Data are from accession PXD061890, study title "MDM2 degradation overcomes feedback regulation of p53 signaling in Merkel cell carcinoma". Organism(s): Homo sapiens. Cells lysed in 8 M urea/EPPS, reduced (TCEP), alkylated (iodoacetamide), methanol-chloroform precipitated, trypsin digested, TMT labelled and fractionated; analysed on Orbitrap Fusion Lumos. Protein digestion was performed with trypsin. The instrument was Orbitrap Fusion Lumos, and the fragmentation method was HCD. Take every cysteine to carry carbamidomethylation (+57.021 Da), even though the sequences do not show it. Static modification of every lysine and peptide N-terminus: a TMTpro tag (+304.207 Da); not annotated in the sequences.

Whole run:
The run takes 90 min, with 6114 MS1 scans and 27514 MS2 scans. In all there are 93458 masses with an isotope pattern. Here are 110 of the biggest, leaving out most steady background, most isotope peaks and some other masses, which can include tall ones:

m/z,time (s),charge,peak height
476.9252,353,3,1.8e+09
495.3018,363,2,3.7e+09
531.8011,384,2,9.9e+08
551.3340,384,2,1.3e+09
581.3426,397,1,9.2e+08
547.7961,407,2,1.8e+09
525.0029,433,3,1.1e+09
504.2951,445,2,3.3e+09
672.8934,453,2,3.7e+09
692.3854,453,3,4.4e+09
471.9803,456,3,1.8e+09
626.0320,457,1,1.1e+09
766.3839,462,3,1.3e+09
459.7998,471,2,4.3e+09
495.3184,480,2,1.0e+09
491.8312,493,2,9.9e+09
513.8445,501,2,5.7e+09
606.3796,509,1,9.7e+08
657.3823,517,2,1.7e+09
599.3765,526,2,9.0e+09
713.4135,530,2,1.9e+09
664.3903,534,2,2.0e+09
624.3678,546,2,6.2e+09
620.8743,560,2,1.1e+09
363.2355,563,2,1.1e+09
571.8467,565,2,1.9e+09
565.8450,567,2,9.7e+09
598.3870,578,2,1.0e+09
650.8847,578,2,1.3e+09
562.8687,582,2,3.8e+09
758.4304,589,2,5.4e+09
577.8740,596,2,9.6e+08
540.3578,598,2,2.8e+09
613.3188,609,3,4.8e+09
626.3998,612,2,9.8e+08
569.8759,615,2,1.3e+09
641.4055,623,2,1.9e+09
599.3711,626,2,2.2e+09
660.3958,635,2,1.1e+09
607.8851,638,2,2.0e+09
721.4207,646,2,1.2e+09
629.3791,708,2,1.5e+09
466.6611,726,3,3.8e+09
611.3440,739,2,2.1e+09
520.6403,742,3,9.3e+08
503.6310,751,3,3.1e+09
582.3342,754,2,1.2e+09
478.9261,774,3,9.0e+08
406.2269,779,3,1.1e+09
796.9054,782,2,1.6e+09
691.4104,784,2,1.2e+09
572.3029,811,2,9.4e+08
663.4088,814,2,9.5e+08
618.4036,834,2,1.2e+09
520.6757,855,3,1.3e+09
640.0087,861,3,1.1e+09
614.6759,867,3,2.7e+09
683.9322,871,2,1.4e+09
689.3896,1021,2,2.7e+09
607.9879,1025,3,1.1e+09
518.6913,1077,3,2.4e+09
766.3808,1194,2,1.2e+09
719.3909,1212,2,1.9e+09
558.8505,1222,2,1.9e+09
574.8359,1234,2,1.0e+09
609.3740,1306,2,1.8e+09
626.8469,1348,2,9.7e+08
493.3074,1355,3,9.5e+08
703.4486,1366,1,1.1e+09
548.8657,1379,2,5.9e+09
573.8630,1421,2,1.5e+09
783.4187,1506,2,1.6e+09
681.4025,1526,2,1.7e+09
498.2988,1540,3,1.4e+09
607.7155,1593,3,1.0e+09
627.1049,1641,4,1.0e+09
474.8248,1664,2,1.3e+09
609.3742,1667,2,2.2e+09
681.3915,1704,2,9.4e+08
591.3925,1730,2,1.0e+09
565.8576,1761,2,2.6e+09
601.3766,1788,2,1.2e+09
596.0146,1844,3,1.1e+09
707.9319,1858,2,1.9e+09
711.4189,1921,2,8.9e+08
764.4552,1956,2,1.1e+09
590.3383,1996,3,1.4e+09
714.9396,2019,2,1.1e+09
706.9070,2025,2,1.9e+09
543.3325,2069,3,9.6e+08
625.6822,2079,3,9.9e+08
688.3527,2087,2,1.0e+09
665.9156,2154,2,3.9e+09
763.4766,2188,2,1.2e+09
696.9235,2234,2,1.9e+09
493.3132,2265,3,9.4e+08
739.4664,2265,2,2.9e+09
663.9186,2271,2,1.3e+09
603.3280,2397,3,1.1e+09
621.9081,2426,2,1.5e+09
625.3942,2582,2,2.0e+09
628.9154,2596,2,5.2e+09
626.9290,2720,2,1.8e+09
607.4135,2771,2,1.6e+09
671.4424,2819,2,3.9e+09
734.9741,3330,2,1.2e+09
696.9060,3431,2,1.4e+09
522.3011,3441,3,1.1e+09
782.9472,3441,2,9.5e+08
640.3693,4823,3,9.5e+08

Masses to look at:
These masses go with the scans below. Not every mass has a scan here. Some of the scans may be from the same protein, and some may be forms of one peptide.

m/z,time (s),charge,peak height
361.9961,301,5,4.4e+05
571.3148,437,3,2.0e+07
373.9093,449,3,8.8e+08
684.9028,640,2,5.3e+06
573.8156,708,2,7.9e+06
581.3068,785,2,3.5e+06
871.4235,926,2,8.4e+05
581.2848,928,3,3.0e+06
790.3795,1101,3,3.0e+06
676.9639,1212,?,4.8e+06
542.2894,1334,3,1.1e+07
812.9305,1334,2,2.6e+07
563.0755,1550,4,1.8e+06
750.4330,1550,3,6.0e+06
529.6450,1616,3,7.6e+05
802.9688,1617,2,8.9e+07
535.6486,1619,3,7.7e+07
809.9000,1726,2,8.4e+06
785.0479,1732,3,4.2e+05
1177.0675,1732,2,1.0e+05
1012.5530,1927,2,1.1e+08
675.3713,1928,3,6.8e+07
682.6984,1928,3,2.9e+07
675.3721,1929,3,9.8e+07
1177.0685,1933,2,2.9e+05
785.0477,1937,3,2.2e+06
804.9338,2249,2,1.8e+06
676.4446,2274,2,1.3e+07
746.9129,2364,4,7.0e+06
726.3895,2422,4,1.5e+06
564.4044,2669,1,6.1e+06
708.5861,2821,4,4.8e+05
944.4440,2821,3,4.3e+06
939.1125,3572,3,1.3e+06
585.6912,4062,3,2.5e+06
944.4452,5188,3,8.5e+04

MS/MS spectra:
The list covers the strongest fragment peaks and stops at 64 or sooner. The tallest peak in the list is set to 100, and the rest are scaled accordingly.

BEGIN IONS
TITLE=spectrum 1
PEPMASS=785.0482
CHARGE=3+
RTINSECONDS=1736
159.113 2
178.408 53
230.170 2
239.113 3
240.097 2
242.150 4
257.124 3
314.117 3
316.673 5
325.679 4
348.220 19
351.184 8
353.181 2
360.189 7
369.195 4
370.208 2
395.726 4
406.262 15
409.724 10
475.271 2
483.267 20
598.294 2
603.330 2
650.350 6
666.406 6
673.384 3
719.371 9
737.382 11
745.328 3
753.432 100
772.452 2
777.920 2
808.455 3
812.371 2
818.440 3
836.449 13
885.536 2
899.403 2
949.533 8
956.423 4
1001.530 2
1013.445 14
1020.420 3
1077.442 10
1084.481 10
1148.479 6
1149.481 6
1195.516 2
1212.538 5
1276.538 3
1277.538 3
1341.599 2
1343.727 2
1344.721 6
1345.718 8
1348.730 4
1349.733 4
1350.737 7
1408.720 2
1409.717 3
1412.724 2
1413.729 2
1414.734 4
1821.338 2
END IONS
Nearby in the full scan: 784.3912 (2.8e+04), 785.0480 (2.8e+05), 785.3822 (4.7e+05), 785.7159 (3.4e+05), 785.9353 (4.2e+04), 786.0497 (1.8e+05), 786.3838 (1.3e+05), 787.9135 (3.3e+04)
Annotated peaks:
483.267 → y_5
598.294 → y_6
745.328 → y_7
1020.420 → y_10
1077.442 → y_11
1148.479 → y_12
1276.538 → y_13
406.262 → b_1
650.350 → b_3
737.382 → b_4
836.449 → b_5
949.533 → b_6
812.371 → y_8-CH4SO
899.403 → y_9-CH4SO
956.423 → y_10-CH4SO
1013.445 → y_11-CH4SO
1084.481 → y_12-CH4SO
1212.538 → y_13-CH4SO
673.384 → b_4-CH4SO
719.371 → b_4-H2O
772.452 → b_5-CH4SO
818.440 → b_5-H2O
885.536 → b_6-CH4SO
808.455 → a_5
257.124 → int. QAG
370.208 → int. LQQ
1149.481 → y_12 13C
1277.538 → y_13 13C
Candidate sequences:
- TPM(ox)SVLQQAGGSMM(ox)DGPGPR 0.95
- TPM(ox)SVLQQAGGSM(ox)MDGPGPR 0.05
Protein: Serine/arginine repetitive matrix protein 2 (SRRM2, Q9UQ35)

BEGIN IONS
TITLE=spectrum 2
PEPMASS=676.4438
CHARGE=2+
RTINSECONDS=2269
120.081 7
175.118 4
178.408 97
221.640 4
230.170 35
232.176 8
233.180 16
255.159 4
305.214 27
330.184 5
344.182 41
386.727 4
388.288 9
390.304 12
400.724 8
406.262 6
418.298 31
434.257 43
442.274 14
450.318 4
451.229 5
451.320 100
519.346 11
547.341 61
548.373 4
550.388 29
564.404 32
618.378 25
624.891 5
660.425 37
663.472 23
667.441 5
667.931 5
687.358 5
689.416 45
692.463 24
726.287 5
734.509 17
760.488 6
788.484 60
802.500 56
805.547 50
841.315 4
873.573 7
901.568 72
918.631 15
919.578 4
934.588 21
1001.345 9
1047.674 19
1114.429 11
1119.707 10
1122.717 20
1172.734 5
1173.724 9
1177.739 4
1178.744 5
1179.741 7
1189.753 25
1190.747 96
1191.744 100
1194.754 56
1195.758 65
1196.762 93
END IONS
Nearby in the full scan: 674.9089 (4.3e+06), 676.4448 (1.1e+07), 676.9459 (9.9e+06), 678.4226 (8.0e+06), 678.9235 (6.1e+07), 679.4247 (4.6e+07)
Annotated peaks:
451.320 → y_1
550.388 → y_2
663.472 → y_3
734.509 → y_4
805.547 → y_5
934.588 → y_6
418.298 → b_1
547.341 → b_2
618.378 → b_3
689.416 → b_4
802.500 → b_5
901.568 → b_6
390.304 → a_1
519.346 → a_2
873.573 → a_6
667.441 → parent-H2O(2+)
667.931 → parent-NH3(2+)
305.214 → whole tag
Candidate sequences:
- LEAALVK 0.99
Protein: Serine/arginine repetitive matrix protein 2 (SRRM2, Q9UQ35)

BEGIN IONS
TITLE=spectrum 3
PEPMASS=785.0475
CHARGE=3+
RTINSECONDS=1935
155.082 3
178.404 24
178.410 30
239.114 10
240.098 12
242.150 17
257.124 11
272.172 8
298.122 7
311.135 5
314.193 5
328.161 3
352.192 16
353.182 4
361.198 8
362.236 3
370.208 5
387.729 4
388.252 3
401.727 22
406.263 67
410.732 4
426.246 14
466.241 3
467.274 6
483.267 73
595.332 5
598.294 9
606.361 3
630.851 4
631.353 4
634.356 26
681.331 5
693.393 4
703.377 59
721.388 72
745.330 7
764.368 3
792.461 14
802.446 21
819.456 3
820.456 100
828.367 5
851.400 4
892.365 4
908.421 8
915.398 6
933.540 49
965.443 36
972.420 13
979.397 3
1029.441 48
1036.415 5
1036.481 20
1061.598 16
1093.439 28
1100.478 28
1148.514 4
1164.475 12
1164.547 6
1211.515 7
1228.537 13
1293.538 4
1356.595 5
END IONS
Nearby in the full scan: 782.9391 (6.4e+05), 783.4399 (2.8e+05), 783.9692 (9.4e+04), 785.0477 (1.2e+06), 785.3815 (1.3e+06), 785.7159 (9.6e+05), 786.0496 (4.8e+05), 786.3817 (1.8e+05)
The same precursor as scan 1, but 3 min later. A modification may sit on another residue here, which would move the fragments between the two sites. Recurring here: scan 1's b_1, y_5, y_6 and y_7.
Annotated peaks:
272.172 → y_2
426.246 → y_4
483.267 → y_5
598.294 → y_6
745.330 → y_7
892.365 → y_8
979.397 → y_9
1036.415 → y_10
1093.439 → y_11
1164.475 → y_12
406.263 → b_1
634.356 → b_3
721.388 → b_4
820.456 → b_5
933.540 → b_6
1061.598 → b_7
466.241 → y_5-NH3
681.331 → y_7-CH4SO
828.367 → y_8-CH4SO
915.398 → y_9-CH4SO
972.420 → y_10-CH4SO
1029.441 → y_11-CH4SO
1100.478 → y_12-CH4SO
1228.537 → y_13-CH4SO
1356.595 → y_14-CH4SO
965.443 → y_19-H2O(2+)
703.377 → b_4-H2O
802.446 → b_5-H2O
606.361 → a_3
693.393 → a_4
792.461 → a_5
155.082 → int. GP
242.150 → int. LQ
257.124 → int. QQ
328.161 → int. QQA
370.208 → int. LQQ
Candidate sequences:
- TPMSVLQQAGGSM(ox)M(ox)DGPGPR 0.99
Protein: Serine/arginine repetitive matrix protein 2 (SRRM2, Q9UQ35)

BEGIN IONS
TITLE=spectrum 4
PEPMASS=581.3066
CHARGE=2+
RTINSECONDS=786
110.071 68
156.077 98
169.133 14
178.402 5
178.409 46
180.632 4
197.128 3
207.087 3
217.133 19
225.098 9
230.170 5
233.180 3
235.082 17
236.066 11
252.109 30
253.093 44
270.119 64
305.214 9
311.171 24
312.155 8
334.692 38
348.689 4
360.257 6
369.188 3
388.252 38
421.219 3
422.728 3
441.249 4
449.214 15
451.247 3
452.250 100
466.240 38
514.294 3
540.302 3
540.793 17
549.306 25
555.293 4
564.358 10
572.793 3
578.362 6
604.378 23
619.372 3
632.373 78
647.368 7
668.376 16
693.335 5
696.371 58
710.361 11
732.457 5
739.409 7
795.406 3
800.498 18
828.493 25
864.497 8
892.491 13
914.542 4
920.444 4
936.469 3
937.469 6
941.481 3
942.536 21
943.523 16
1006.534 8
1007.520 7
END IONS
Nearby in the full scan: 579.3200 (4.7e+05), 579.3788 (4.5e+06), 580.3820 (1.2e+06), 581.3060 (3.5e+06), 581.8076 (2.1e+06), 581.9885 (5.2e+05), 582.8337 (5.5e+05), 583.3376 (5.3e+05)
Annotated peaks:
156.077 → y_1
270.119 → y_2
369.188 → y_3
466.240 → y_4
710.361 → y_6
452.250 → b_1
549.306 → b_2
696.371 → b_3
892.491 → b_5
1006.534 → b_6
252.109 → y_2-H2O
253.093 → y_2-NH3
449.214 → y_4-NH3
693.335 → y_6-NH3
632.373 → b_3-CH4SO
828.493 → b_5-CH4SO
942.536 → b_6-CH4SO
668.376 → a_3
864.497 → a_5
572.793 → parent-NH3(2+)
169.133 → int. PV-CO
197.128 → int. PV
311.171 → int. PVN
441.249 → int. PFPV
555.293 → int. PFPVN
110.071 → imm. H
305.214 → whole tag
Candidate sequences:
- M(ox)PFPVNH 0.99
Protein: Ubiquitin carboxyl-terminal hydrolase isozyme L1 (UCHL1, P09936)

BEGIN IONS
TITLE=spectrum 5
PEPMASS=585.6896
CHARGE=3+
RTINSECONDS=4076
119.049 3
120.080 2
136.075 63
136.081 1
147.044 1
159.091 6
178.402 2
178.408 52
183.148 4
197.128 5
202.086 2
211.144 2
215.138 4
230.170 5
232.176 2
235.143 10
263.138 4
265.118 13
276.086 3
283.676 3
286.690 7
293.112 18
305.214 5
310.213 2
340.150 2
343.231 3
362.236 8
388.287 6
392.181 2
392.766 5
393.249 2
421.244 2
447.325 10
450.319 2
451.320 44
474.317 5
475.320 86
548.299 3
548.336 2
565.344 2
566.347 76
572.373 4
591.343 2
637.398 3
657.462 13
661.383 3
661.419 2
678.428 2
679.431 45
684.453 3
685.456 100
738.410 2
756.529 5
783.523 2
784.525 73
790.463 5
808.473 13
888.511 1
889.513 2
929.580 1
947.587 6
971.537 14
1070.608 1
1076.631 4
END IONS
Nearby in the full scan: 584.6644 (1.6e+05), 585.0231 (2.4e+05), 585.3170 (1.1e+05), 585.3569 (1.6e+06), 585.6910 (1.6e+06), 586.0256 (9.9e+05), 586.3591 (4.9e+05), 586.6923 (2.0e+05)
Annotated peaks:
451.320 → y_1
566.347 → y_2
283.676 → y_2(2+)
679.431 → y_3
808.473 → y_4
971.537 → y_5
1070.608 → y_6
362.236 → b_1
475.320 → b_2
572.373 → b_3
685.456 → b_4
784.525 → b_5
947.587 → b_6
1076.631 → b_7
548.336 → y_2-H2O
661.419 → y_3-H2O
790.463 → y_4-H2O
929.580 → b_6-H2O
447.325 → a_2
657.462 → a_4
756.529 → a_5
183.148 → int. IP-CO
211.144 → int. IP
235.143 → int. VY-CO
263.138 → int. VY
265.118 → int. YE-CO
293.112 → int. YE
310.213 → int. PIV
392.181 → int. VYE
136.075 → imm. Y
305.214 → whole tag
Candidate sequences:
- GIPIVYELDK 0.99
Protein: Phosphoglycerate mutase 1 (PGAM1, P18669) (or a close relative)

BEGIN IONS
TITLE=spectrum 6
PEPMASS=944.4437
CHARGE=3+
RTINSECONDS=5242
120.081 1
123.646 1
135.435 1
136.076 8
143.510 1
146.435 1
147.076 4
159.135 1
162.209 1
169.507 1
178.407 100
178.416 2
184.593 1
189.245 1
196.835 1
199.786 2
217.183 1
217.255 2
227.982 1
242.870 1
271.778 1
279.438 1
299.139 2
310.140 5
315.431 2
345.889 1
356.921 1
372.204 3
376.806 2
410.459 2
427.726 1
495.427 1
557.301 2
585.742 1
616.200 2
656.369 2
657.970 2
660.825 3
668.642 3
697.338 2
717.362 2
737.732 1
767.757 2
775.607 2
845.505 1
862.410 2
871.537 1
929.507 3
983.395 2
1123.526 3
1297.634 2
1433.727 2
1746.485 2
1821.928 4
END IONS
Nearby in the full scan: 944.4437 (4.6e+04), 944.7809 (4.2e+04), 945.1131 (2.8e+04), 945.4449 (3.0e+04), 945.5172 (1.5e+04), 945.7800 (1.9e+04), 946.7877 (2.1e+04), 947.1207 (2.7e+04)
Annotated peaks:
147.076 → y_1
310.140 → y_2
557.301 → b_2
656.369 → b_3
372.204 → b_4(2+)
660.825 → b_9(2+)
1433.727 → b_10
717.362 → b_10(2+)
1123.526 → b_17(2+)
136.076 → imm. Y
Candidate sequences:
- DHVSLGDYEIHDGM(ox)NLELYYQ 0.90
Protein: Ubiquitin-like protein 5 (UBL5, Q9BZL1)

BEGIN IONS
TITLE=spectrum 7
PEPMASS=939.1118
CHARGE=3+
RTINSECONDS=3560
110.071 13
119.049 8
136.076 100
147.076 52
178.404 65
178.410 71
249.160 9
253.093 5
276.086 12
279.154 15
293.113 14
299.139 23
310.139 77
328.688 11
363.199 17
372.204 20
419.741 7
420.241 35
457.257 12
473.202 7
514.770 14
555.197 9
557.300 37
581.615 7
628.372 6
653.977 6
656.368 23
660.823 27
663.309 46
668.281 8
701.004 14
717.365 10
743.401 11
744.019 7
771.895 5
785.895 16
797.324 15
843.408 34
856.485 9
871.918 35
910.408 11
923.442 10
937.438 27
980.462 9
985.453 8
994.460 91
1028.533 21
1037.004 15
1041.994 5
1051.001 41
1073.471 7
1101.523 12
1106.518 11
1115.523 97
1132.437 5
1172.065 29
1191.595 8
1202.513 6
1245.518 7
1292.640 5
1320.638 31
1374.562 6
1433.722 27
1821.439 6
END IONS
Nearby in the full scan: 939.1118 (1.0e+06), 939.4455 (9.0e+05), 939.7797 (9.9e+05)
Relative to scan 6, this peptide measures about 16.00 Da lighter. The peaks in common include that scan's b_2, b_3, b_4(2+), b_9(2+), b_10, b_10(2+), y_1 and y_2. Moved by the same mass, divided by the ion's charge: scan 6's b_17(2+) to 1115.523.
Annotated peaks:
147.076 → y_1
310.139 → y_2
473.202 → y_3
420.241 → b_1
557.300 → b_2
279.154 → b_2(2+)
656.368 → b_3
328.688 → b_3(2+)
743.401 → b_4
372.204 → b_4(2+)
856.485 → b_5
457.257 → b_6(2+)
1028.533 → b_7
514.770 → b_7(2+)
1191.595 → b_8
1320.638 → b_9
660.823 → b_9(2+)
1433.722 → b_10
717.365 → b_10(2+)
785.895 → b_11(2+)
843.408 → b_12(2+)
871.918 → b_13(2+)
937.438 → b_14(2+)
994.460 → b_15(2+)
1051.001 → b_16(2+)
1115.523 → b_17(2+)
1172.065 → b_18(2+)
293.113 → y_2-NH3
363.199 → b_4-H2O(2+)
419.741 → b_5-H2O(2+)
985.453 → b_15-H2O(2+)
1041.994 → b_16-H2O(2+)
1106.518 → b_17-H2O(2+)
628.372 → a_3
1292.640 → a_9
253.093 → int. HD
110.071 → imm. H
136.076 → imm. Y
Candidate sequences:
- DHVSLGDYEIHDGMNLELYYQ 0.99
Protein: Ubiquitin-like protein 5 (UBL5, Q9BZL1)

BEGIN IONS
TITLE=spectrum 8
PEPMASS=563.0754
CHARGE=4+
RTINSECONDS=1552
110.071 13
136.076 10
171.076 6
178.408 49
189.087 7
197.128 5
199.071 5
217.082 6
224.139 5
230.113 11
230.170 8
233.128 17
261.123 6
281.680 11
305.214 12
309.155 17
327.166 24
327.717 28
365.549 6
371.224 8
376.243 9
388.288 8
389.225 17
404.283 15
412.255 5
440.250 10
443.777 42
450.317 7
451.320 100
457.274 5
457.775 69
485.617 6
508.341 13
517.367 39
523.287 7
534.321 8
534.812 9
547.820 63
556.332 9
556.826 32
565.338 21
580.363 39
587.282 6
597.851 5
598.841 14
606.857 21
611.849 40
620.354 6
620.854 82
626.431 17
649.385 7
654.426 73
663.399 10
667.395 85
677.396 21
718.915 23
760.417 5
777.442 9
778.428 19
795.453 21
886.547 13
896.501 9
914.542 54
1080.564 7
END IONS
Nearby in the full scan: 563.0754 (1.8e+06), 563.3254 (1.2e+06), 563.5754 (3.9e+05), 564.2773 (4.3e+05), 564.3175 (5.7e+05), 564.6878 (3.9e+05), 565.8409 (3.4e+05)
Annotated peaks:
451.320 → y_1
580.363 → y_2
667.395 → y_3
795.453 → y_4
896.501 → y_5
404.283 → b_1
517.367 → b_2
654.426 → b_3
327.717 → b_3(2+)
376.243 → b_4(2+)
914.542 → b_5
457.775 → b_5(2+)
556.826 → b_7(2+)
620.854 → b_8(2+)
677.396 → b_9(2+)
281.680 → y_2-H2O(2+)
649.385 → y_3-H2O
777.442 → y_4-H2O
778.428 → y_4-NH3
389.225 → y_4-H2O(2+)
547.820 → b_7-H2O(2+)
611.849 → b_8-H2O(2+)
718.915 → b_10-H2O(2+)
626.431 → a_3
886.547 → a_5
189.087 → int. SE-CO
199.071 → int. SE-H2O
217.082 → int. SE
230.113 → int. TQ
233.128 → int. PY-CO
261.123 → int. PY
309.155 → int. PTQ-H2O
327.166 → int. PTQ
440.250 → int. PTQI
587.282 → int. PYPTQ
110.071 → imm. H
136.076 → imm. Y
305.214 → whole tag
Candidate sequences:
- VLHPYPTQITQSEK 0.99
Protein: Dolichyl-diphosphooligosaccharide--protein glycosyltransferase subunit 1 (RPN1, P04843)

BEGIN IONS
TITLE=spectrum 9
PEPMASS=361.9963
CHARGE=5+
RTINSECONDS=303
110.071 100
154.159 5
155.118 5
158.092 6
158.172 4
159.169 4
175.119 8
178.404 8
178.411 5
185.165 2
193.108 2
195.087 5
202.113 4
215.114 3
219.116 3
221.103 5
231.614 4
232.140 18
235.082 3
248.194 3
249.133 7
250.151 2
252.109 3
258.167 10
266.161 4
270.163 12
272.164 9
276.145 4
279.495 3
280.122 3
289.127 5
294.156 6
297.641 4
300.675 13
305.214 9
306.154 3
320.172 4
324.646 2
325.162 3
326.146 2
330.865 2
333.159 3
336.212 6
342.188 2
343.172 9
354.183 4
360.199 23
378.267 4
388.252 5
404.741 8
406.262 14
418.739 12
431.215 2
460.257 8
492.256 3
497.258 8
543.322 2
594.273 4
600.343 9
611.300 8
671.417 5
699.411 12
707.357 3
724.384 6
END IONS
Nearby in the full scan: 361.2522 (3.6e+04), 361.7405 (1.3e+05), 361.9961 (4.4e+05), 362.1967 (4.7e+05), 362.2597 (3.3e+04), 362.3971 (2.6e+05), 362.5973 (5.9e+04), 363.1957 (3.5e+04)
Annotated peaks:
175.119 → y_1
232.140 → y_2
360.199 → y_3
497.258 → y_4
249.133 → y_4(2+)
611.300 → y_5
306.154 → y_5(2+)
724.384 → y_6
406.262 → b_1
543.322 → b_2
272.164 → b_2(2+)
600.343 → b_3
300.675 → b_3(2+)
699.411 → b_4
418.739 → b_5(2+)
279.495 → b_5(3+)
492.256 → b_6(2+)
158.092 → y_1-NH3
215.114 → y_2-NH3
342.188 → y_3-H2O
343.172 → y_3-NH3
594.273 → y_5-NH3
297.641 → y_5-NH3(2+)
707.357 → y_6-NH3
354.183 → y_6-NH3(2+)
378.267 → a_1
671.417 → a_4
195.087 → int. HG
252.109 → int. NH
294.156 → int. HGV
431.215 → int. HGVH
110.071 → imm. H
305.214 → whole tag
Candidate sequences:
- THGVHM(ox)VLNHQGR 0.99
Protein: Epithelial splicing regulatory protein 1 (ESRP1, Q6NXG1)

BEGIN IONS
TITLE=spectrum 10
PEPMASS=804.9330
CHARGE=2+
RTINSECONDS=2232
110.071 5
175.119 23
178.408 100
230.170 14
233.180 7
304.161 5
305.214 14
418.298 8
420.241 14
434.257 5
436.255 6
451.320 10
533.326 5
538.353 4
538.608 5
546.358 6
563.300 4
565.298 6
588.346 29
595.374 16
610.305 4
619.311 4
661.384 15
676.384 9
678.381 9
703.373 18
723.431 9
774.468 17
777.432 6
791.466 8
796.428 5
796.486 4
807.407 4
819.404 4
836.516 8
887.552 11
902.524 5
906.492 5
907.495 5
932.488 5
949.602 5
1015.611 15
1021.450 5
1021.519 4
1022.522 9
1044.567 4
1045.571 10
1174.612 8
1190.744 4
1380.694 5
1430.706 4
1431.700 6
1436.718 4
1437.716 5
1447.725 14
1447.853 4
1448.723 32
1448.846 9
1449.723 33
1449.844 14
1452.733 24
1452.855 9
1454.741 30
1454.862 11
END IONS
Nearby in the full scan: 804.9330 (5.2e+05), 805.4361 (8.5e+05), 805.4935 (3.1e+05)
Annotated peaks:
175.119 → y_1
588.346 → y_5
703.373 → y_6
1044.567 → y_9
436.255 → b_1
565.298 → b_2
678.381 → b_3
791.466 → b_4
906.492 → b_5
1021.519 → b_6
305.214 → whole tag
907.495 → b_5 13C
Candidate sequences:
- MELIDDNTVVR 0.99
Protein: Epithelial splicing regulatory protein 1 (ESRP1, Q6NXG1)

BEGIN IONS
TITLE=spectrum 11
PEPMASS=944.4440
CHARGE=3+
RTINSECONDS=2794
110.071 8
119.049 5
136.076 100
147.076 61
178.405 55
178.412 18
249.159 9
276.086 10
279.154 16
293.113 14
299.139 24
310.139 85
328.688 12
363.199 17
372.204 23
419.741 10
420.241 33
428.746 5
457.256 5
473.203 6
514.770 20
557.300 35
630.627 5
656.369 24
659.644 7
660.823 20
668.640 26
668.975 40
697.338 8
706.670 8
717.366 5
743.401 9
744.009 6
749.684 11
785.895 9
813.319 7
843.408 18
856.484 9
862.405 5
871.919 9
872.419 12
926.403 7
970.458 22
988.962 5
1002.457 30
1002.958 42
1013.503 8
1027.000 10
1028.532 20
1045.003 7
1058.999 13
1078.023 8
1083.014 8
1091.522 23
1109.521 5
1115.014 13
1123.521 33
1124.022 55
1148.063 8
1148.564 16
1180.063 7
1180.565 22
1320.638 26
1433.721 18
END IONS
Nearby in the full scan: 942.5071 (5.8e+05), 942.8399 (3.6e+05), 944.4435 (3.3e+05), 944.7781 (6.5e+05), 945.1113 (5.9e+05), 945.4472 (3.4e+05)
Same precursor as scan 6, but 41 min earlier. The peaks in common include scan 6's b_3, b_4(2+), b_9(2+), b_10, b_10(2+), b_17(2+), y_1 and y_2.
Annotated peaks:
147.076 → y_1
310.139 → y_2
473.203 → y_3
420.241 → b_1
557.300 → b_2
279.154 → b_2(2+)
656.369 → b_3
328.688 → b_3(2+)
743.401 → b_4
372.204 → b_4(2+)
856.484 → b_5
428.746 → b_5(2+)
457.256 → b_6(2+)
1028.532 → b_7
514.770 → b_7(2+)
1320.638 → b_9
660.823 → b_9(2+)
1433.721 → b_10
717.366 → b_10(2+)
785.895 → b_11(2+)
843.408 → b_12(2+)
871.919 → b_13(2+)
1002.457 → b_15(2+)
1058.999 → b_16(2+)
1123.521 → b_17(2+)
1180.063 → b_18(2+)
293.113 → y_2-NH3
363.199 → b_4-H2O(2+)
419.741 → b_5-H2O(2+)
1115.014 → b_17-NH3(2+)
110.071 → imm. H
136.076 → imm. Y
872.419 → b_13(2+) 13C
1002.958 → b_15(2+) 13C
1124.022 → b_17(2+) 13C
Candidate sequences:
- DHVSLGDYEIHDGM(ox)NLELYYQ 0.99
Protein: Ubiquitin-like protein 5 (UBL5, Q9BZL1)

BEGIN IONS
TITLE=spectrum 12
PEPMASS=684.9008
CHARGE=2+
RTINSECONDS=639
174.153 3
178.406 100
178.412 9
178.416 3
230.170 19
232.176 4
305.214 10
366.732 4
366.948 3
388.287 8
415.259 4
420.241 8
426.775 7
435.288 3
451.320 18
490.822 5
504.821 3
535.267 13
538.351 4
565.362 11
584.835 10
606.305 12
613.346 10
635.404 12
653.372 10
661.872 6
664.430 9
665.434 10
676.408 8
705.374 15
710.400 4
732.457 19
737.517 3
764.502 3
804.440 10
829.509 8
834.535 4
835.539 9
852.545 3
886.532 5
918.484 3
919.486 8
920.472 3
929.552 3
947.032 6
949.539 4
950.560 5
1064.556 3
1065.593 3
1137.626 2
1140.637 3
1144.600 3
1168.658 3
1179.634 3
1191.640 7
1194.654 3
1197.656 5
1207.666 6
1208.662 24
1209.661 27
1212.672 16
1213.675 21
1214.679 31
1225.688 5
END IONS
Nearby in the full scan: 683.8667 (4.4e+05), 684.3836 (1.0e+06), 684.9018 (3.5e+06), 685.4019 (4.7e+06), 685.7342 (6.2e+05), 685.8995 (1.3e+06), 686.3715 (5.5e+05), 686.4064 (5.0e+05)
Annotated peaks:
451.320 → y_1
565.362 → y_2
664.430 → y_3
834.535 → y_5
420.241 → b_1
535.267 → b_2
606.305 → b_3
705.374 → b_4
804.440 → b_5
918.484 → b_6
305.214 → whole tag
Candidate sequences:
- DDAVVNK 0.99
Protein: Protein NEDD1 (NEDD1, Q8NHV4)

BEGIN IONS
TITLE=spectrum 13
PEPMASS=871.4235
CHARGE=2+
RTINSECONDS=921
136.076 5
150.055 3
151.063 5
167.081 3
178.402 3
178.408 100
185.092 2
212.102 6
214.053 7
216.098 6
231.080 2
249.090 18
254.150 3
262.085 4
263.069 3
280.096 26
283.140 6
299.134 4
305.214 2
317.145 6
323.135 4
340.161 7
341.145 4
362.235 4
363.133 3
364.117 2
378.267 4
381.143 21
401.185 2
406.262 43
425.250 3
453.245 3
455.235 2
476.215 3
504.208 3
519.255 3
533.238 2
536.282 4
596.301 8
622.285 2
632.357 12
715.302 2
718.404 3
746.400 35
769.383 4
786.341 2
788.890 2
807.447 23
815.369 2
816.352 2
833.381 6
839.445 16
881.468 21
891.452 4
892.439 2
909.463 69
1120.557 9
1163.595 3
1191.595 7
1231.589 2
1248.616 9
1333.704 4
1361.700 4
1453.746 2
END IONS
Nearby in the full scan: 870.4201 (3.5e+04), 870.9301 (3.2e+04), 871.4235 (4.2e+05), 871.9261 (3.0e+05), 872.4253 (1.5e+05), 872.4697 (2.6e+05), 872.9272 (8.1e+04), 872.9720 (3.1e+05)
Annotated peaks:
280.096 → y_2
381.143 → y_3
622.285 → y_6
833.381 → y_8
406.262 → b_1
632.357 → b_3
746.400 → b_4
909.463 → b_5
1120.557 → b_7
1191.595 → b_8
1248.616 → b_9
1361.700 → b_10
216.098 → y_2-CH4SO
262.085 → y_2-H2O
263.069 → y_2-NH3
317.145 → y_3-CH4SO
363.133 → y_3-H2O
364.117 → y_3-NH3
476.215 → y_4-H2O
533.238 → y_5-H2O
769.383 → y_8-CH4SO
815.369 → y_8-H2O
816.352 → y_8-NH3
891.452 → b_5-H2O
892.439 → b_5-NH3
1231.589 → b_9-NH3
378.267 → a_1
718.404 → a_4
881.468 → a_5
1163.595 → a_8
1333.704 → a_10
212.102 → int. PN
231.080 → int. TM(ox)-H2O
249.090 → int. TM(ox)
283.140 → int. PNA
323.135 → int. PEN-H2O
340.161 → int. PNAG
341.145 → int. PEN
453.245 → int. PNAGL
504.208 → int. PENY
715.302 → int. PENYPN
136.076 → imm. Y
305.214 → whole tag
Candidate sequences:
- TPENYPNAGLTM(ox)N 0.99
Protein: Plasminogen (PLG, P00747)

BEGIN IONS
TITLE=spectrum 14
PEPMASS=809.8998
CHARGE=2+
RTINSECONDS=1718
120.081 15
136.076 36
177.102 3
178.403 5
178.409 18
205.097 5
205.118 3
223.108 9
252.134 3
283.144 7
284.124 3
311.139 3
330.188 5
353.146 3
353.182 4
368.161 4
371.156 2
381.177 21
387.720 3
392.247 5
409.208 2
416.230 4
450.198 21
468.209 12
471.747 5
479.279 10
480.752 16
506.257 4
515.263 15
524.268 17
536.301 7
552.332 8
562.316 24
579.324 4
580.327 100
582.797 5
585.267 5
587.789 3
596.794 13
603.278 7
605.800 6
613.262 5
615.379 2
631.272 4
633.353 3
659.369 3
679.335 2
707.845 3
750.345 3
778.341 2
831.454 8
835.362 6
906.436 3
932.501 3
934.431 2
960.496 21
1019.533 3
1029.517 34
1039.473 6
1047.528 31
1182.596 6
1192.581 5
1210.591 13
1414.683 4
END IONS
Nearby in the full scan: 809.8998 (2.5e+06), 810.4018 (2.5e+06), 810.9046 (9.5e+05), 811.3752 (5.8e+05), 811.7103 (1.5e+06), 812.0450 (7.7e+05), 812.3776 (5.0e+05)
Annotated peaks:
205.118 → y_2
409.208 → y_4
1039.473 → y_10
392.247 → b_1
479.279 → b_2
580.327 → b_3
831.454 → b_6
960.496 → b_7
1047.528 → b_8
1210.591 → b_9
1414.683 → b_11
562.316 → b_3-H2O
659.369 → b_4-H2O
1029.517 → b_8-H2O
1192.581 → b_9-H2O
552.332 → a_3
932.501 → a_7
1019.533 → a_8
1182.596 → a_9
177.102 → int. FG-CO
205.097 → int. FG
252.134 → int. PPG
283.144 → int. YF-CO
284.124 → int. PGE
311.139 → int. YF
353.182 → int. TPPG
368.161 → int. YFG
371.156 → int. PGES
381.177 → int. PPGE
468.209 → int. PPGES
631.272 → int. PPGESY
120.081 → imm. F
136.076 → imm. Y
Candidate sequences:
- SSTPPGESYFGVS 0.99
Protein: Serine/arginine repetitive matrix protein 2 (SRRM2, Q9UQ35)

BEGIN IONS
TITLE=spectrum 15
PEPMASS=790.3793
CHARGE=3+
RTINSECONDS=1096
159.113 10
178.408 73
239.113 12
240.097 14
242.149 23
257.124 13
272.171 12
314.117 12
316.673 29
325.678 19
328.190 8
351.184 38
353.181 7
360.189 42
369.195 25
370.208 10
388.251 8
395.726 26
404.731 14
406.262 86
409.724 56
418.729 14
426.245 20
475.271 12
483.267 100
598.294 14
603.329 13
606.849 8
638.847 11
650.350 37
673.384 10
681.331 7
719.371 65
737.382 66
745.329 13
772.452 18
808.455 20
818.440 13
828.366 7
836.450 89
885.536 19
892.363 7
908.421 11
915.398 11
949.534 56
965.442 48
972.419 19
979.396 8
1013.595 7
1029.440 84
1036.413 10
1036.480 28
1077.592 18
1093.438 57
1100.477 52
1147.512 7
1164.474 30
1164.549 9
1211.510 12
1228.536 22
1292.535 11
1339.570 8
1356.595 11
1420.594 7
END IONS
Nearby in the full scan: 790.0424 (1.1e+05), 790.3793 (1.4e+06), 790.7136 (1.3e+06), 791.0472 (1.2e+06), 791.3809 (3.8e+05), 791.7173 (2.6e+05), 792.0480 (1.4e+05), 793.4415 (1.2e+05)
Against scan 1, the neutral mass is about 15.99 Da heavier. The peaks in common include that scan's b_1, b_3, b_4, b_5, b_6, y_5 and y_6. Moved by the same mass: scan 1's y_10 to 1036.413, y_11 to 1093.438, y_12 to 1164.474, y_13 to 1292.535.
Annotated peaks:
272.171 → y_2
426.245 → y_4
483.267 → y_5
598.294 → y_6
892.363 → y_8
979.396 → y_9
1036.413 → y_10
1093.438 → y_11
1164.474 → y_12
1292.535 → y_13
1420.594 → y_14
406.262 → b_1
650.350 → b_3
737.382 → b_4
836.450 → b_5
949.534 → b_6
1077.592 → b_7
673.384 → b_4-CH4SO
719.371 → b_4-H2O
772.452 → b_5-CH4SO
818.440 → b_5-H2O
885.536 → b_6-CH4SO
1013.595 → b_7-CH4SO
808.455 → a_5
242.149 → int. LQ
257.124 → int. QQ
370.208 → int. LQQ
Candidate sequences:
- TPM(ox)SVLQQAGGSMM(diox)DGPGPR 0.55
- TPM(ox)SVLQQAGGSM(diox)MDGPGPR 0.35
Protein: Serine/arginine repetitive matrix protein 2 (SRRM2, Q9UQ35)

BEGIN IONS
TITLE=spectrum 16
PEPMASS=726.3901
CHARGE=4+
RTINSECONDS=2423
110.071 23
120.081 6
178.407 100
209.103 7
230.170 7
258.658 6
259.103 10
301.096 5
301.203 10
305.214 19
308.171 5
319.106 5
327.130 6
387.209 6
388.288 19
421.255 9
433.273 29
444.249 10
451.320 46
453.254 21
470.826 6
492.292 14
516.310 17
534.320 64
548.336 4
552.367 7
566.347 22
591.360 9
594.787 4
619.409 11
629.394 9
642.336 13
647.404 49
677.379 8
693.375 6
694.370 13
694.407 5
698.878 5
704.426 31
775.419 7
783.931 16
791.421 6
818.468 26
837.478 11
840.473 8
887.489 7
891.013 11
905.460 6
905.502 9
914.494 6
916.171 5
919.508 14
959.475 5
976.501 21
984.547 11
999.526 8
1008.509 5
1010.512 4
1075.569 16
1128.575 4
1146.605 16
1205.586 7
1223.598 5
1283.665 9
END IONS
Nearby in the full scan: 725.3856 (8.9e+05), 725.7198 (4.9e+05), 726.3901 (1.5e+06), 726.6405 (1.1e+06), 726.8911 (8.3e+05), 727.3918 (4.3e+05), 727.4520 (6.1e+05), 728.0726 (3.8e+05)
Annotated peaks:
451.320 → y_1
566.347 → y_2
694.407 → y_3
791.421 → y_4
905.460 → y_5
976.501 → y_6
1075.569 → y_7
1146.605 → y_8
1283.665 → y_9
642.336 → y_9(2+)
698.878 → y_10(2+)
783.931 → y_12(2+)
840.473 → y_13(2+)
919.508 → y_15(2+)
1128.575 → y_19(2+)
433.273 → b_1
534.320 → b_2
647.404 → b_3
704.426 → b_4
818.468 → b_5
905.502 → b_6
1223.598 → b_9
914.494 → b_15(2+)
548.336 → y_2-H2O
677.379 → y_3-NH3
387.209 → y_4-H2O(2+)
959.475 → y_6-NH3
775.419 → y_12-NH3(2+)
516.310 → b_2-H2O
629.394 → b_3-H2O
887.489 → b_6-H2O
1205.586 → b_9-H2O
619.409 → a_3
209.103 → int. HA
259.103 → int. GNS
301.096 → int. CGT-H2O
308.171 → int. HAV
319.106 → int. CGT
421.255 → int. GLIH
110.071 → imm. H
305.214 → whole tag
Candidate sequences:
- QTIGNSCGTIGLIHAVANN(-nh3)QDK 0.45
- QTIGNSCGTIGLIHAVAN(-nh3)NQDK 0.25
- something else 0.30
Protein: Ubiquitin carboxyl-terminal hydrolase isozyme L1 (UCHL1, P09936), if the peptide is right

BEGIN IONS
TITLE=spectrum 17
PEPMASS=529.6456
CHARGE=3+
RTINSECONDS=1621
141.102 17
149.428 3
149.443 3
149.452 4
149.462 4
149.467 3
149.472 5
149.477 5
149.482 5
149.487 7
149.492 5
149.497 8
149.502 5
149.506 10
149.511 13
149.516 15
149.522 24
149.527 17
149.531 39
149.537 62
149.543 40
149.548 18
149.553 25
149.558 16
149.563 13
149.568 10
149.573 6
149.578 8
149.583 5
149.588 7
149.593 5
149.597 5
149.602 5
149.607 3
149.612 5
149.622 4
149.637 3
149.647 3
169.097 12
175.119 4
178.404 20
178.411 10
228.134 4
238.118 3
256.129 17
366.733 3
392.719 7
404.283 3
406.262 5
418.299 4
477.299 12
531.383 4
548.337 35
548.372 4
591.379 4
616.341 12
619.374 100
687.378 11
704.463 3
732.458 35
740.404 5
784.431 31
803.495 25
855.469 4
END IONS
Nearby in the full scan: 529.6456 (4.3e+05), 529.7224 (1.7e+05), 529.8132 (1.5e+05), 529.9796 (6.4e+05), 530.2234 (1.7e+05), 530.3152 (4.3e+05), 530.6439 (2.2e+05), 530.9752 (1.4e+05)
Annotated peaks:
175.119 → y_1
616.341 → y_6
687.378 → y_7
784.431 → y_8
392.719 → y_8(2+)
855.469 → y_9
406.262 → b_1
477.299 → b_2
548.337 → b_3
619.374 → b_4
732.458 → b_5
803.495 → b_6
591.379 → a_4
704.463 → a_5
238.118 → int. PAS-H2O
256.129 → int. PAS
Candidate sequences:
- TAAALAPASLT(-h2o)SAR 0.40
- TAAALAPASLTS(-h2o)AR 0.25
- TAAALAPAS(-h2o)LTSAR 0.20
Protein: Serine/arginine repetitive matrix protein 2 (SRRM2, Q9UQ35)

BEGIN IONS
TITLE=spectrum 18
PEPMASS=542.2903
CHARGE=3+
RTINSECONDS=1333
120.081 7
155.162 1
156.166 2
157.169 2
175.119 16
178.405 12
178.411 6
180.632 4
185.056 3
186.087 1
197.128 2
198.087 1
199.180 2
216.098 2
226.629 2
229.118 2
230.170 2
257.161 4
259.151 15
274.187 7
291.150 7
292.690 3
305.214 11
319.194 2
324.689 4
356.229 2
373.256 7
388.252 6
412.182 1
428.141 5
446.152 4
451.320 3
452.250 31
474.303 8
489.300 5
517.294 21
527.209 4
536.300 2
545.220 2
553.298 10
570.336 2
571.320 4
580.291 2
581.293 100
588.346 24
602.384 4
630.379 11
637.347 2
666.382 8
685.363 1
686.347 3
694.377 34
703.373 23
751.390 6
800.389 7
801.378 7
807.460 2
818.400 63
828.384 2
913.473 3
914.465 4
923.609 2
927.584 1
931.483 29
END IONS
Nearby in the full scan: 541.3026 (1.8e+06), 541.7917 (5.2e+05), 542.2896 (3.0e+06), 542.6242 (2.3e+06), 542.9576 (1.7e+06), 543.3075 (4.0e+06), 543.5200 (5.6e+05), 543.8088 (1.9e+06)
Compared with scan 10, the neutral mass is about 16.00 Da heavier. Shared peaks include that scan's y_1, y_5 and y_6. Shifted by that mass: that scan's b_1 to 452.250, b_2 to 581.293, b_3 to 694.377, b_4 to 807.460.
Annotated peaks:
175.119 → y_1
274.187 → y_2
373.256 → y_3
474.303 → y_4
588.346 → y_5
703.373 → y_6
818.400 → y_7
931.483 → y_8
452.250 → b_1
581.293 → b_2
694.377 → b_3
807.460 → b_4
257.161 → y_2-NH3
356.229 → y_3-NH3
570.336 → y_5-H2O
571.320 → y_5-NH3
685.363 → y_6-H2O
686.347 → y_6-NH3
800.389 → y_7-H2O
801.378 → y_7-NH3
913.473 → y_8-H2O
914.465 → y_8-NH3
517.294 → b_2-CH4SO
630.379 → b_3-CH4SO
553.298 → a_2
666.382 → a_3
198.087 → int. NT-H2O
216.098 → int. NT
229.118 → int. ID
446.152 → int. DDNT
305.214 → whole tag
Candidate sequences:
- M(ox)ELIDDNTVVR 0.99
Protein: Epithelial splicing regulatory protein 1 (ESRP1, Q6NXG1)

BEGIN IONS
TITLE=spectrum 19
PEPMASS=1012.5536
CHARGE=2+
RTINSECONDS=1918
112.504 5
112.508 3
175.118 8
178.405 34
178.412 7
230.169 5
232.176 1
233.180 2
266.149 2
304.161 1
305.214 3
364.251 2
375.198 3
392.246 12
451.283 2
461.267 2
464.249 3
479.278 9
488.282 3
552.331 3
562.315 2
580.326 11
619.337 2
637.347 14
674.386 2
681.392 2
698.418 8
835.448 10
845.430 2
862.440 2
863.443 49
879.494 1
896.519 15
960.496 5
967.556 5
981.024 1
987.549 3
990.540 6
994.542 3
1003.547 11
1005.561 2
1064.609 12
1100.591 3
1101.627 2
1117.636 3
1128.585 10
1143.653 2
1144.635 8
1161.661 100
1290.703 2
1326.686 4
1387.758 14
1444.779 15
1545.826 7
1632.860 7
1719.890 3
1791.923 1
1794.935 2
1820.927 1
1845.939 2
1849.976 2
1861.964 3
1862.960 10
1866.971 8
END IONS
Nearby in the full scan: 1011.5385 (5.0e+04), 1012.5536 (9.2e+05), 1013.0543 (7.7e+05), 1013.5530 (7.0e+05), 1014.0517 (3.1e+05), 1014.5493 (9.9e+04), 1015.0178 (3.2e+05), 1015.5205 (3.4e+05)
Annotated peaks:
175.118 → y_1
304.161 → y_2
375.198 → y_3
488.282 → y_4
698.418 → y_6
896.519 → y_8
967.556 → y_9
1064.609 → y_10
1161.661 → y_11
1290.703 → y_12
1387.758 → y_13
1444.779 → y_14
1545.826 → y_15
1632.860 → y_16
392.246 → b_1
479.278 → b_2
580.326 → b_3
637.347 → b_4
863.443 → b_6
960.496 → b_7
1128.585 → b_9
1326.686 → b_11
1849.976 → b_16
681.392 → y_6-NH3
879.494 → y_8-NH3
1143.653 → y_11-H2O
1144.635 → y_11-NH3
461.267 → b_2-H2O
562.315 → b_3-H2O
619.337 → b_4-H2O
845.430 → b_6-H2O
364.251 → a_1
451.283 → a_2
552.331 → a_3
835.448 → a_6
1100.591 → a_9
1003.547 → parent-H2O(2+)
266.149 → int. PPA
464.249 → int. PPAPT
305.214 → whole tag
Candidate sequences:
- SSTGPEPPAPTPLLAER 0.99
Protein: Serine/arginine repetitive matrix protein 2 (SRRM2, Q9UQ35)

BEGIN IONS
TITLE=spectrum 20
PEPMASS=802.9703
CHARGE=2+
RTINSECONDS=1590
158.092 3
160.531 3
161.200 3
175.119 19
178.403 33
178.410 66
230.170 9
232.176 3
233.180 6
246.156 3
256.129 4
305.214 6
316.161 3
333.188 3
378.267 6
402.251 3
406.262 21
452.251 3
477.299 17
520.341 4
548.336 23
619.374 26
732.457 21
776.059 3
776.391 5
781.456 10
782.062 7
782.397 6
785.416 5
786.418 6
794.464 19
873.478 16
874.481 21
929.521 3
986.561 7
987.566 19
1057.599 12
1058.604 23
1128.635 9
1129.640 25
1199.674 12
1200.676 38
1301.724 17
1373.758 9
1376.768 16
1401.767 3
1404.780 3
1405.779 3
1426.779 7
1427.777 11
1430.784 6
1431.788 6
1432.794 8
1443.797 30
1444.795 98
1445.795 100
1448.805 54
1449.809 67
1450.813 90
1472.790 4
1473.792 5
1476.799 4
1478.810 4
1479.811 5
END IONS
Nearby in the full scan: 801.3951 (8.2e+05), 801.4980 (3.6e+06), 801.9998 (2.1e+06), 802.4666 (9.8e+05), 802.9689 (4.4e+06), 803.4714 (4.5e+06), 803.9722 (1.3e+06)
Annotated peaks:
175.119 → y_1
246.156 → y_2
333.188 → y_3
873.478 → y_9
986.561 → y_10
1057.599 → y_11
1128.635 → y_12
1199.674 → y_13
406.262 → b_1
477.299 → b_2
548.336 → b_3
619.374 → b_4
732.457 → b_5
158.092 → y_1-NH3
316.161 → y_3-NH3
785.416 → y_8-NH3
378.267 → a_1
520.341 → a_3
256.129 → int. PAS
305.214 → whole tag
Candidate sequences:
- TAAALAPASLTSAR 0.99
Protein: Serine/arginine repetitive matrix protein 2 (SRRM2, Q9UQ35)

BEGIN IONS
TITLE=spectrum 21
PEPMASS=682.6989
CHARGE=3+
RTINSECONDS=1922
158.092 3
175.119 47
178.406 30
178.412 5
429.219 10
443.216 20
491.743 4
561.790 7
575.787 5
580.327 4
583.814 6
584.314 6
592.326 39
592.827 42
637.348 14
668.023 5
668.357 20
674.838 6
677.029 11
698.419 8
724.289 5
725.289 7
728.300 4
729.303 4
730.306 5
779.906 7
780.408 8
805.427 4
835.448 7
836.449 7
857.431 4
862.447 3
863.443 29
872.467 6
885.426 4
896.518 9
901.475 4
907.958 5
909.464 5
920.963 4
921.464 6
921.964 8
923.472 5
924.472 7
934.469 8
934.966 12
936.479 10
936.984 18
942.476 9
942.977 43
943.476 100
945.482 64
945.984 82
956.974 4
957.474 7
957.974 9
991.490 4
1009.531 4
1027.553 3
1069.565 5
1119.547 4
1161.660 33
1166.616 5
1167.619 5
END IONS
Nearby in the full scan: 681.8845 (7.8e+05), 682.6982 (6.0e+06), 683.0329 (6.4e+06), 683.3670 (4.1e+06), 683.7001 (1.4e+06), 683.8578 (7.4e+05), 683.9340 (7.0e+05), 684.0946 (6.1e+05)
Annotated peaks:
175.119 → y_1
698.419 → y_6
896.518 → y_8
1161.660 → y_11
580.327 → b_3
637.348 → b_4
885.426 → b_6
158.092 → y_1-NH3
857.431 → a_6
677.029 → parent-NH3(3+)
Candidate sequences:
- SSTGPEPPAPTPLLAER with a sodium ion in place of a proton (+21.982 Da) (unlocalised) 0.40
- something else 0.60
Protein: Serine/arginine repetitive matrix protein 2 (SRRM2, Q9UQ35), if the peptide is right

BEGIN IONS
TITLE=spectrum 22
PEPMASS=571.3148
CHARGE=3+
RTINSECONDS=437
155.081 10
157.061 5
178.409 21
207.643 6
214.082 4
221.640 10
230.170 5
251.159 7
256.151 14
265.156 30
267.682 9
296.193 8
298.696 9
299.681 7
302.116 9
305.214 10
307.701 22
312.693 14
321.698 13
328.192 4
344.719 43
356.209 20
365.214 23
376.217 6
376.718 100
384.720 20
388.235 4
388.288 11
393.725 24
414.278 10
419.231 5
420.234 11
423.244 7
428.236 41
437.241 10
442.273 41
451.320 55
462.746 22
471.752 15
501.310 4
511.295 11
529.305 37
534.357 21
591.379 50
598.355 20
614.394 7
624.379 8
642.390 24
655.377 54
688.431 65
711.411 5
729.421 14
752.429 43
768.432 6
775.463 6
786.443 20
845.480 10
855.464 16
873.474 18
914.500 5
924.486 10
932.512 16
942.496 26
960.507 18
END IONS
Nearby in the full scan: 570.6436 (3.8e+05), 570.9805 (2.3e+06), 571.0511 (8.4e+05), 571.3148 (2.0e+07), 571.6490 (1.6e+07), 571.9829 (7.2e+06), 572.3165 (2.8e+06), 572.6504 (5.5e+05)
Annotated peaks:
451.320 → y_1
598.355 → y_2
299.681 → y_2(2+)
655.377 → y_3
328.192 → y_3(2+)
752.429 → y_4
376.718 → y_4(2+)
420.234 → y_5(2+)
442.273 → b_1
221.640 → b_1(2+)
529.305 → b_2
265.156 → b_2(2+)
642.390 → b_3
321.698 → b_3(2+)
729.421 → b_4
365.214 → b_4(2+)
786.443 → b_5
393.725 → b_5(2+)
873.474 → b_6
437.241 → b_6(2+)
960.507 → b_7
534.357 → y_2-CH4SO
267.682 → y_2-CH4SO(2+)
591.379 → y_3-CH4SO
296.193 → y_3-CH4SO(2+)
688.431 → y_4-CH4SO
344.719 → y_4-CH4SO(2+)
775.463 → y_5-CH4SO
388.235 → y_5-CH4SO(2+)
511.295 → b_2-H2O
256.151 → b_2-H2O(2+)
624.379 → b_3-H2O
312.693 → b_3-H2O(2+)
711.411 → b_4-H2O
356.209 → b_4-H2O(2+)
768.432 → b_5-H2O
384.720 → b_5-H2O(2+)
855.464 → b_6-H2O
428.236 → b_6-H2O(2+)
942.496 → b_7-H2O
471.752 → b_7-H2O(2+)
414.278 → a_1
501.310 → a_2
614.394 → a_3
845.480 → a_6
932.512 → a_7
155.081 → int. PG
302.116 → int. PGM(ox)
305.214 → whole tag
Candidate sequences:
- HSLSGSSPGM(ox)K 0.99
Protein: Serine/arginine repetitive matrix protein 2 (SRRM2, Q9UQ35)

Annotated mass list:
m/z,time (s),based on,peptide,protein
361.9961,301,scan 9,THGVHM(ox)VLNHQGR,ESRP1
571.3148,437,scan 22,HSLSGSSPGM(ox)K,SRRM2
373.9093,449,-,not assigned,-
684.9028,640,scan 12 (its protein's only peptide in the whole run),DDAVVNK,NEDD1 (rests on one peptide)
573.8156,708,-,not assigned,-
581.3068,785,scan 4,M(ox)PFPVNH,UCHL1
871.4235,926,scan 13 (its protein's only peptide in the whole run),TPENYPNAGLTM(ox)N,PLG (rests on one peptide)
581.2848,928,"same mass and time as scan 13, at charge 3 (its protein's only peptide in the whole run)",TPENYPNAGLTM(ox)N,PLG (rests on one peptide)
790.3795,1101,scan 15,TPM(ox)SVLQQAGGSMM(diox)DGPGPR (site uncertain),SRRM2
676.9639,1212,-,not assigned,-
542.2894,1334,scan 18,M(ox)ELIDDNTVVR,ESRP1
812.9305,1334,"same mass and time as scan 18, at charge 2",M(ox)ELIDDNTVVR,ESRP1
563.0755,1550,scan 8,VLHPYPTQITQSEK,RPN1
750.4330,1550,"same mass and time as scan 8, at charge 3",VLHPYPTQITQSEK,RPN1
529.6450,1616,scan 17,TAAALAPASLT(-h2o)SAR (site uncertain),SRRM2
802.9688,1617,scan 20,TAAALAPASLTSAR,SRRM2
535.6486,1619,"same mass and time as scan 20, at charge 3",TAAALAPASLTSAR,SRRM2
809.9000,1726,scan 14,SSTPPGESYFGVS,SRRM2
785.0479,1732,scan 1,TPM(ox)SVLQQAGGSMM(ox)DGPGPR (site uncertain),SRRM2
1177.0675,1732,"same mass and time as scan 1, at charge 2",TPM(ox)SVLQQAGGSMM(ox)DGPGPR (site uncertain),SRRM2
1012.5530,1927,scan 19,SSTGPEPPAPTPLLAER,SRRM2
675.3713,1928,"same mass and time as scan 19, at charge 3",SSTGPEPPAPTPLLAER,SRRM2
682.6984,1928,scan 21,"SSTGPEPPAPTPLLAER, carrying a sodium ion in place of a proton (+21.982 Da) at an undetermined site (only a guess)","SRRM2, if the peptide is right"
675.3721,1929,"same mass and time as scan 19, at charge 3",SSTGPEPPAPTPLLAER,SRRM2
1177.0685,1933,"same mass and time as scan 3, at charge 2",TPMSVLQQAGGSM(ox)M(ox)DGPGPR,SRRM2
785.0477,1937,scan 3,TPMSVLQQAGGSM(ox)M(ox)DGPGPR,SRRM2
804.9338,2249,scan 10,MELIDDNTVVR,ESRP1
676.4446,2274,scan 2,LEAALVK,SRRM2
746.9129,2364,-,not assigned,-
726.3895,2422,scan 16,QTIGNSCGTIGLIHAVANN(-nh3)QDK (only a guess),"UCHL1, if the peptide is right"
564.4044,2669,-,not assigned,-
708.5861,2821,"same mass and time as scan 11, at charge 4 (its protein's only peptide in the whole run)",DHVSLGDYEIHDGM(ox)NLELYYQ,UBL5 (rests on one peptide)
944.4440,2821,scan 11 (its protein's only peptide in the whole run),DHVSLGDYEIHDGM(ox)NLELYYQ,UBL5 (rests on one peptide)
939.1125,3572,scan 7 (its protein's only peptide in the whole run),DHVSLGDYEIHDGMNLELYYQ,UBL5 (rests on one peptide)
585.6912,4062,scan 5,GIPIVYELDK,PGAM1 (or a close relative)
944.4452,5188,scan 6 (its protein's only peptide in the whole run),DHVSLGDYEIHDGM(ox)NLELYYQ,UBL5 (rests on one peptide)

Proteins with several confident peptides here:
- Scans 1, 2, 3, 14, 15, 17, 19, 20 and 22: 6 peptides of Serine/arginine repetitive matrix protein 2 (SRRM2, Q9UQ35). These scans cover residues 45-51, 357-373, 1041-1053, 1457-1467, 2144-2163 and 2357-2370 of its 2752 residues. Scan 21 may belong here too.
- Scans 9, 10 and 18: 2 peptides of Epithelial splicing regulatory protein 1 (ESRP1, Q6NXG1). These scans cover residues 218-228 and 474-486 of its 681 residues.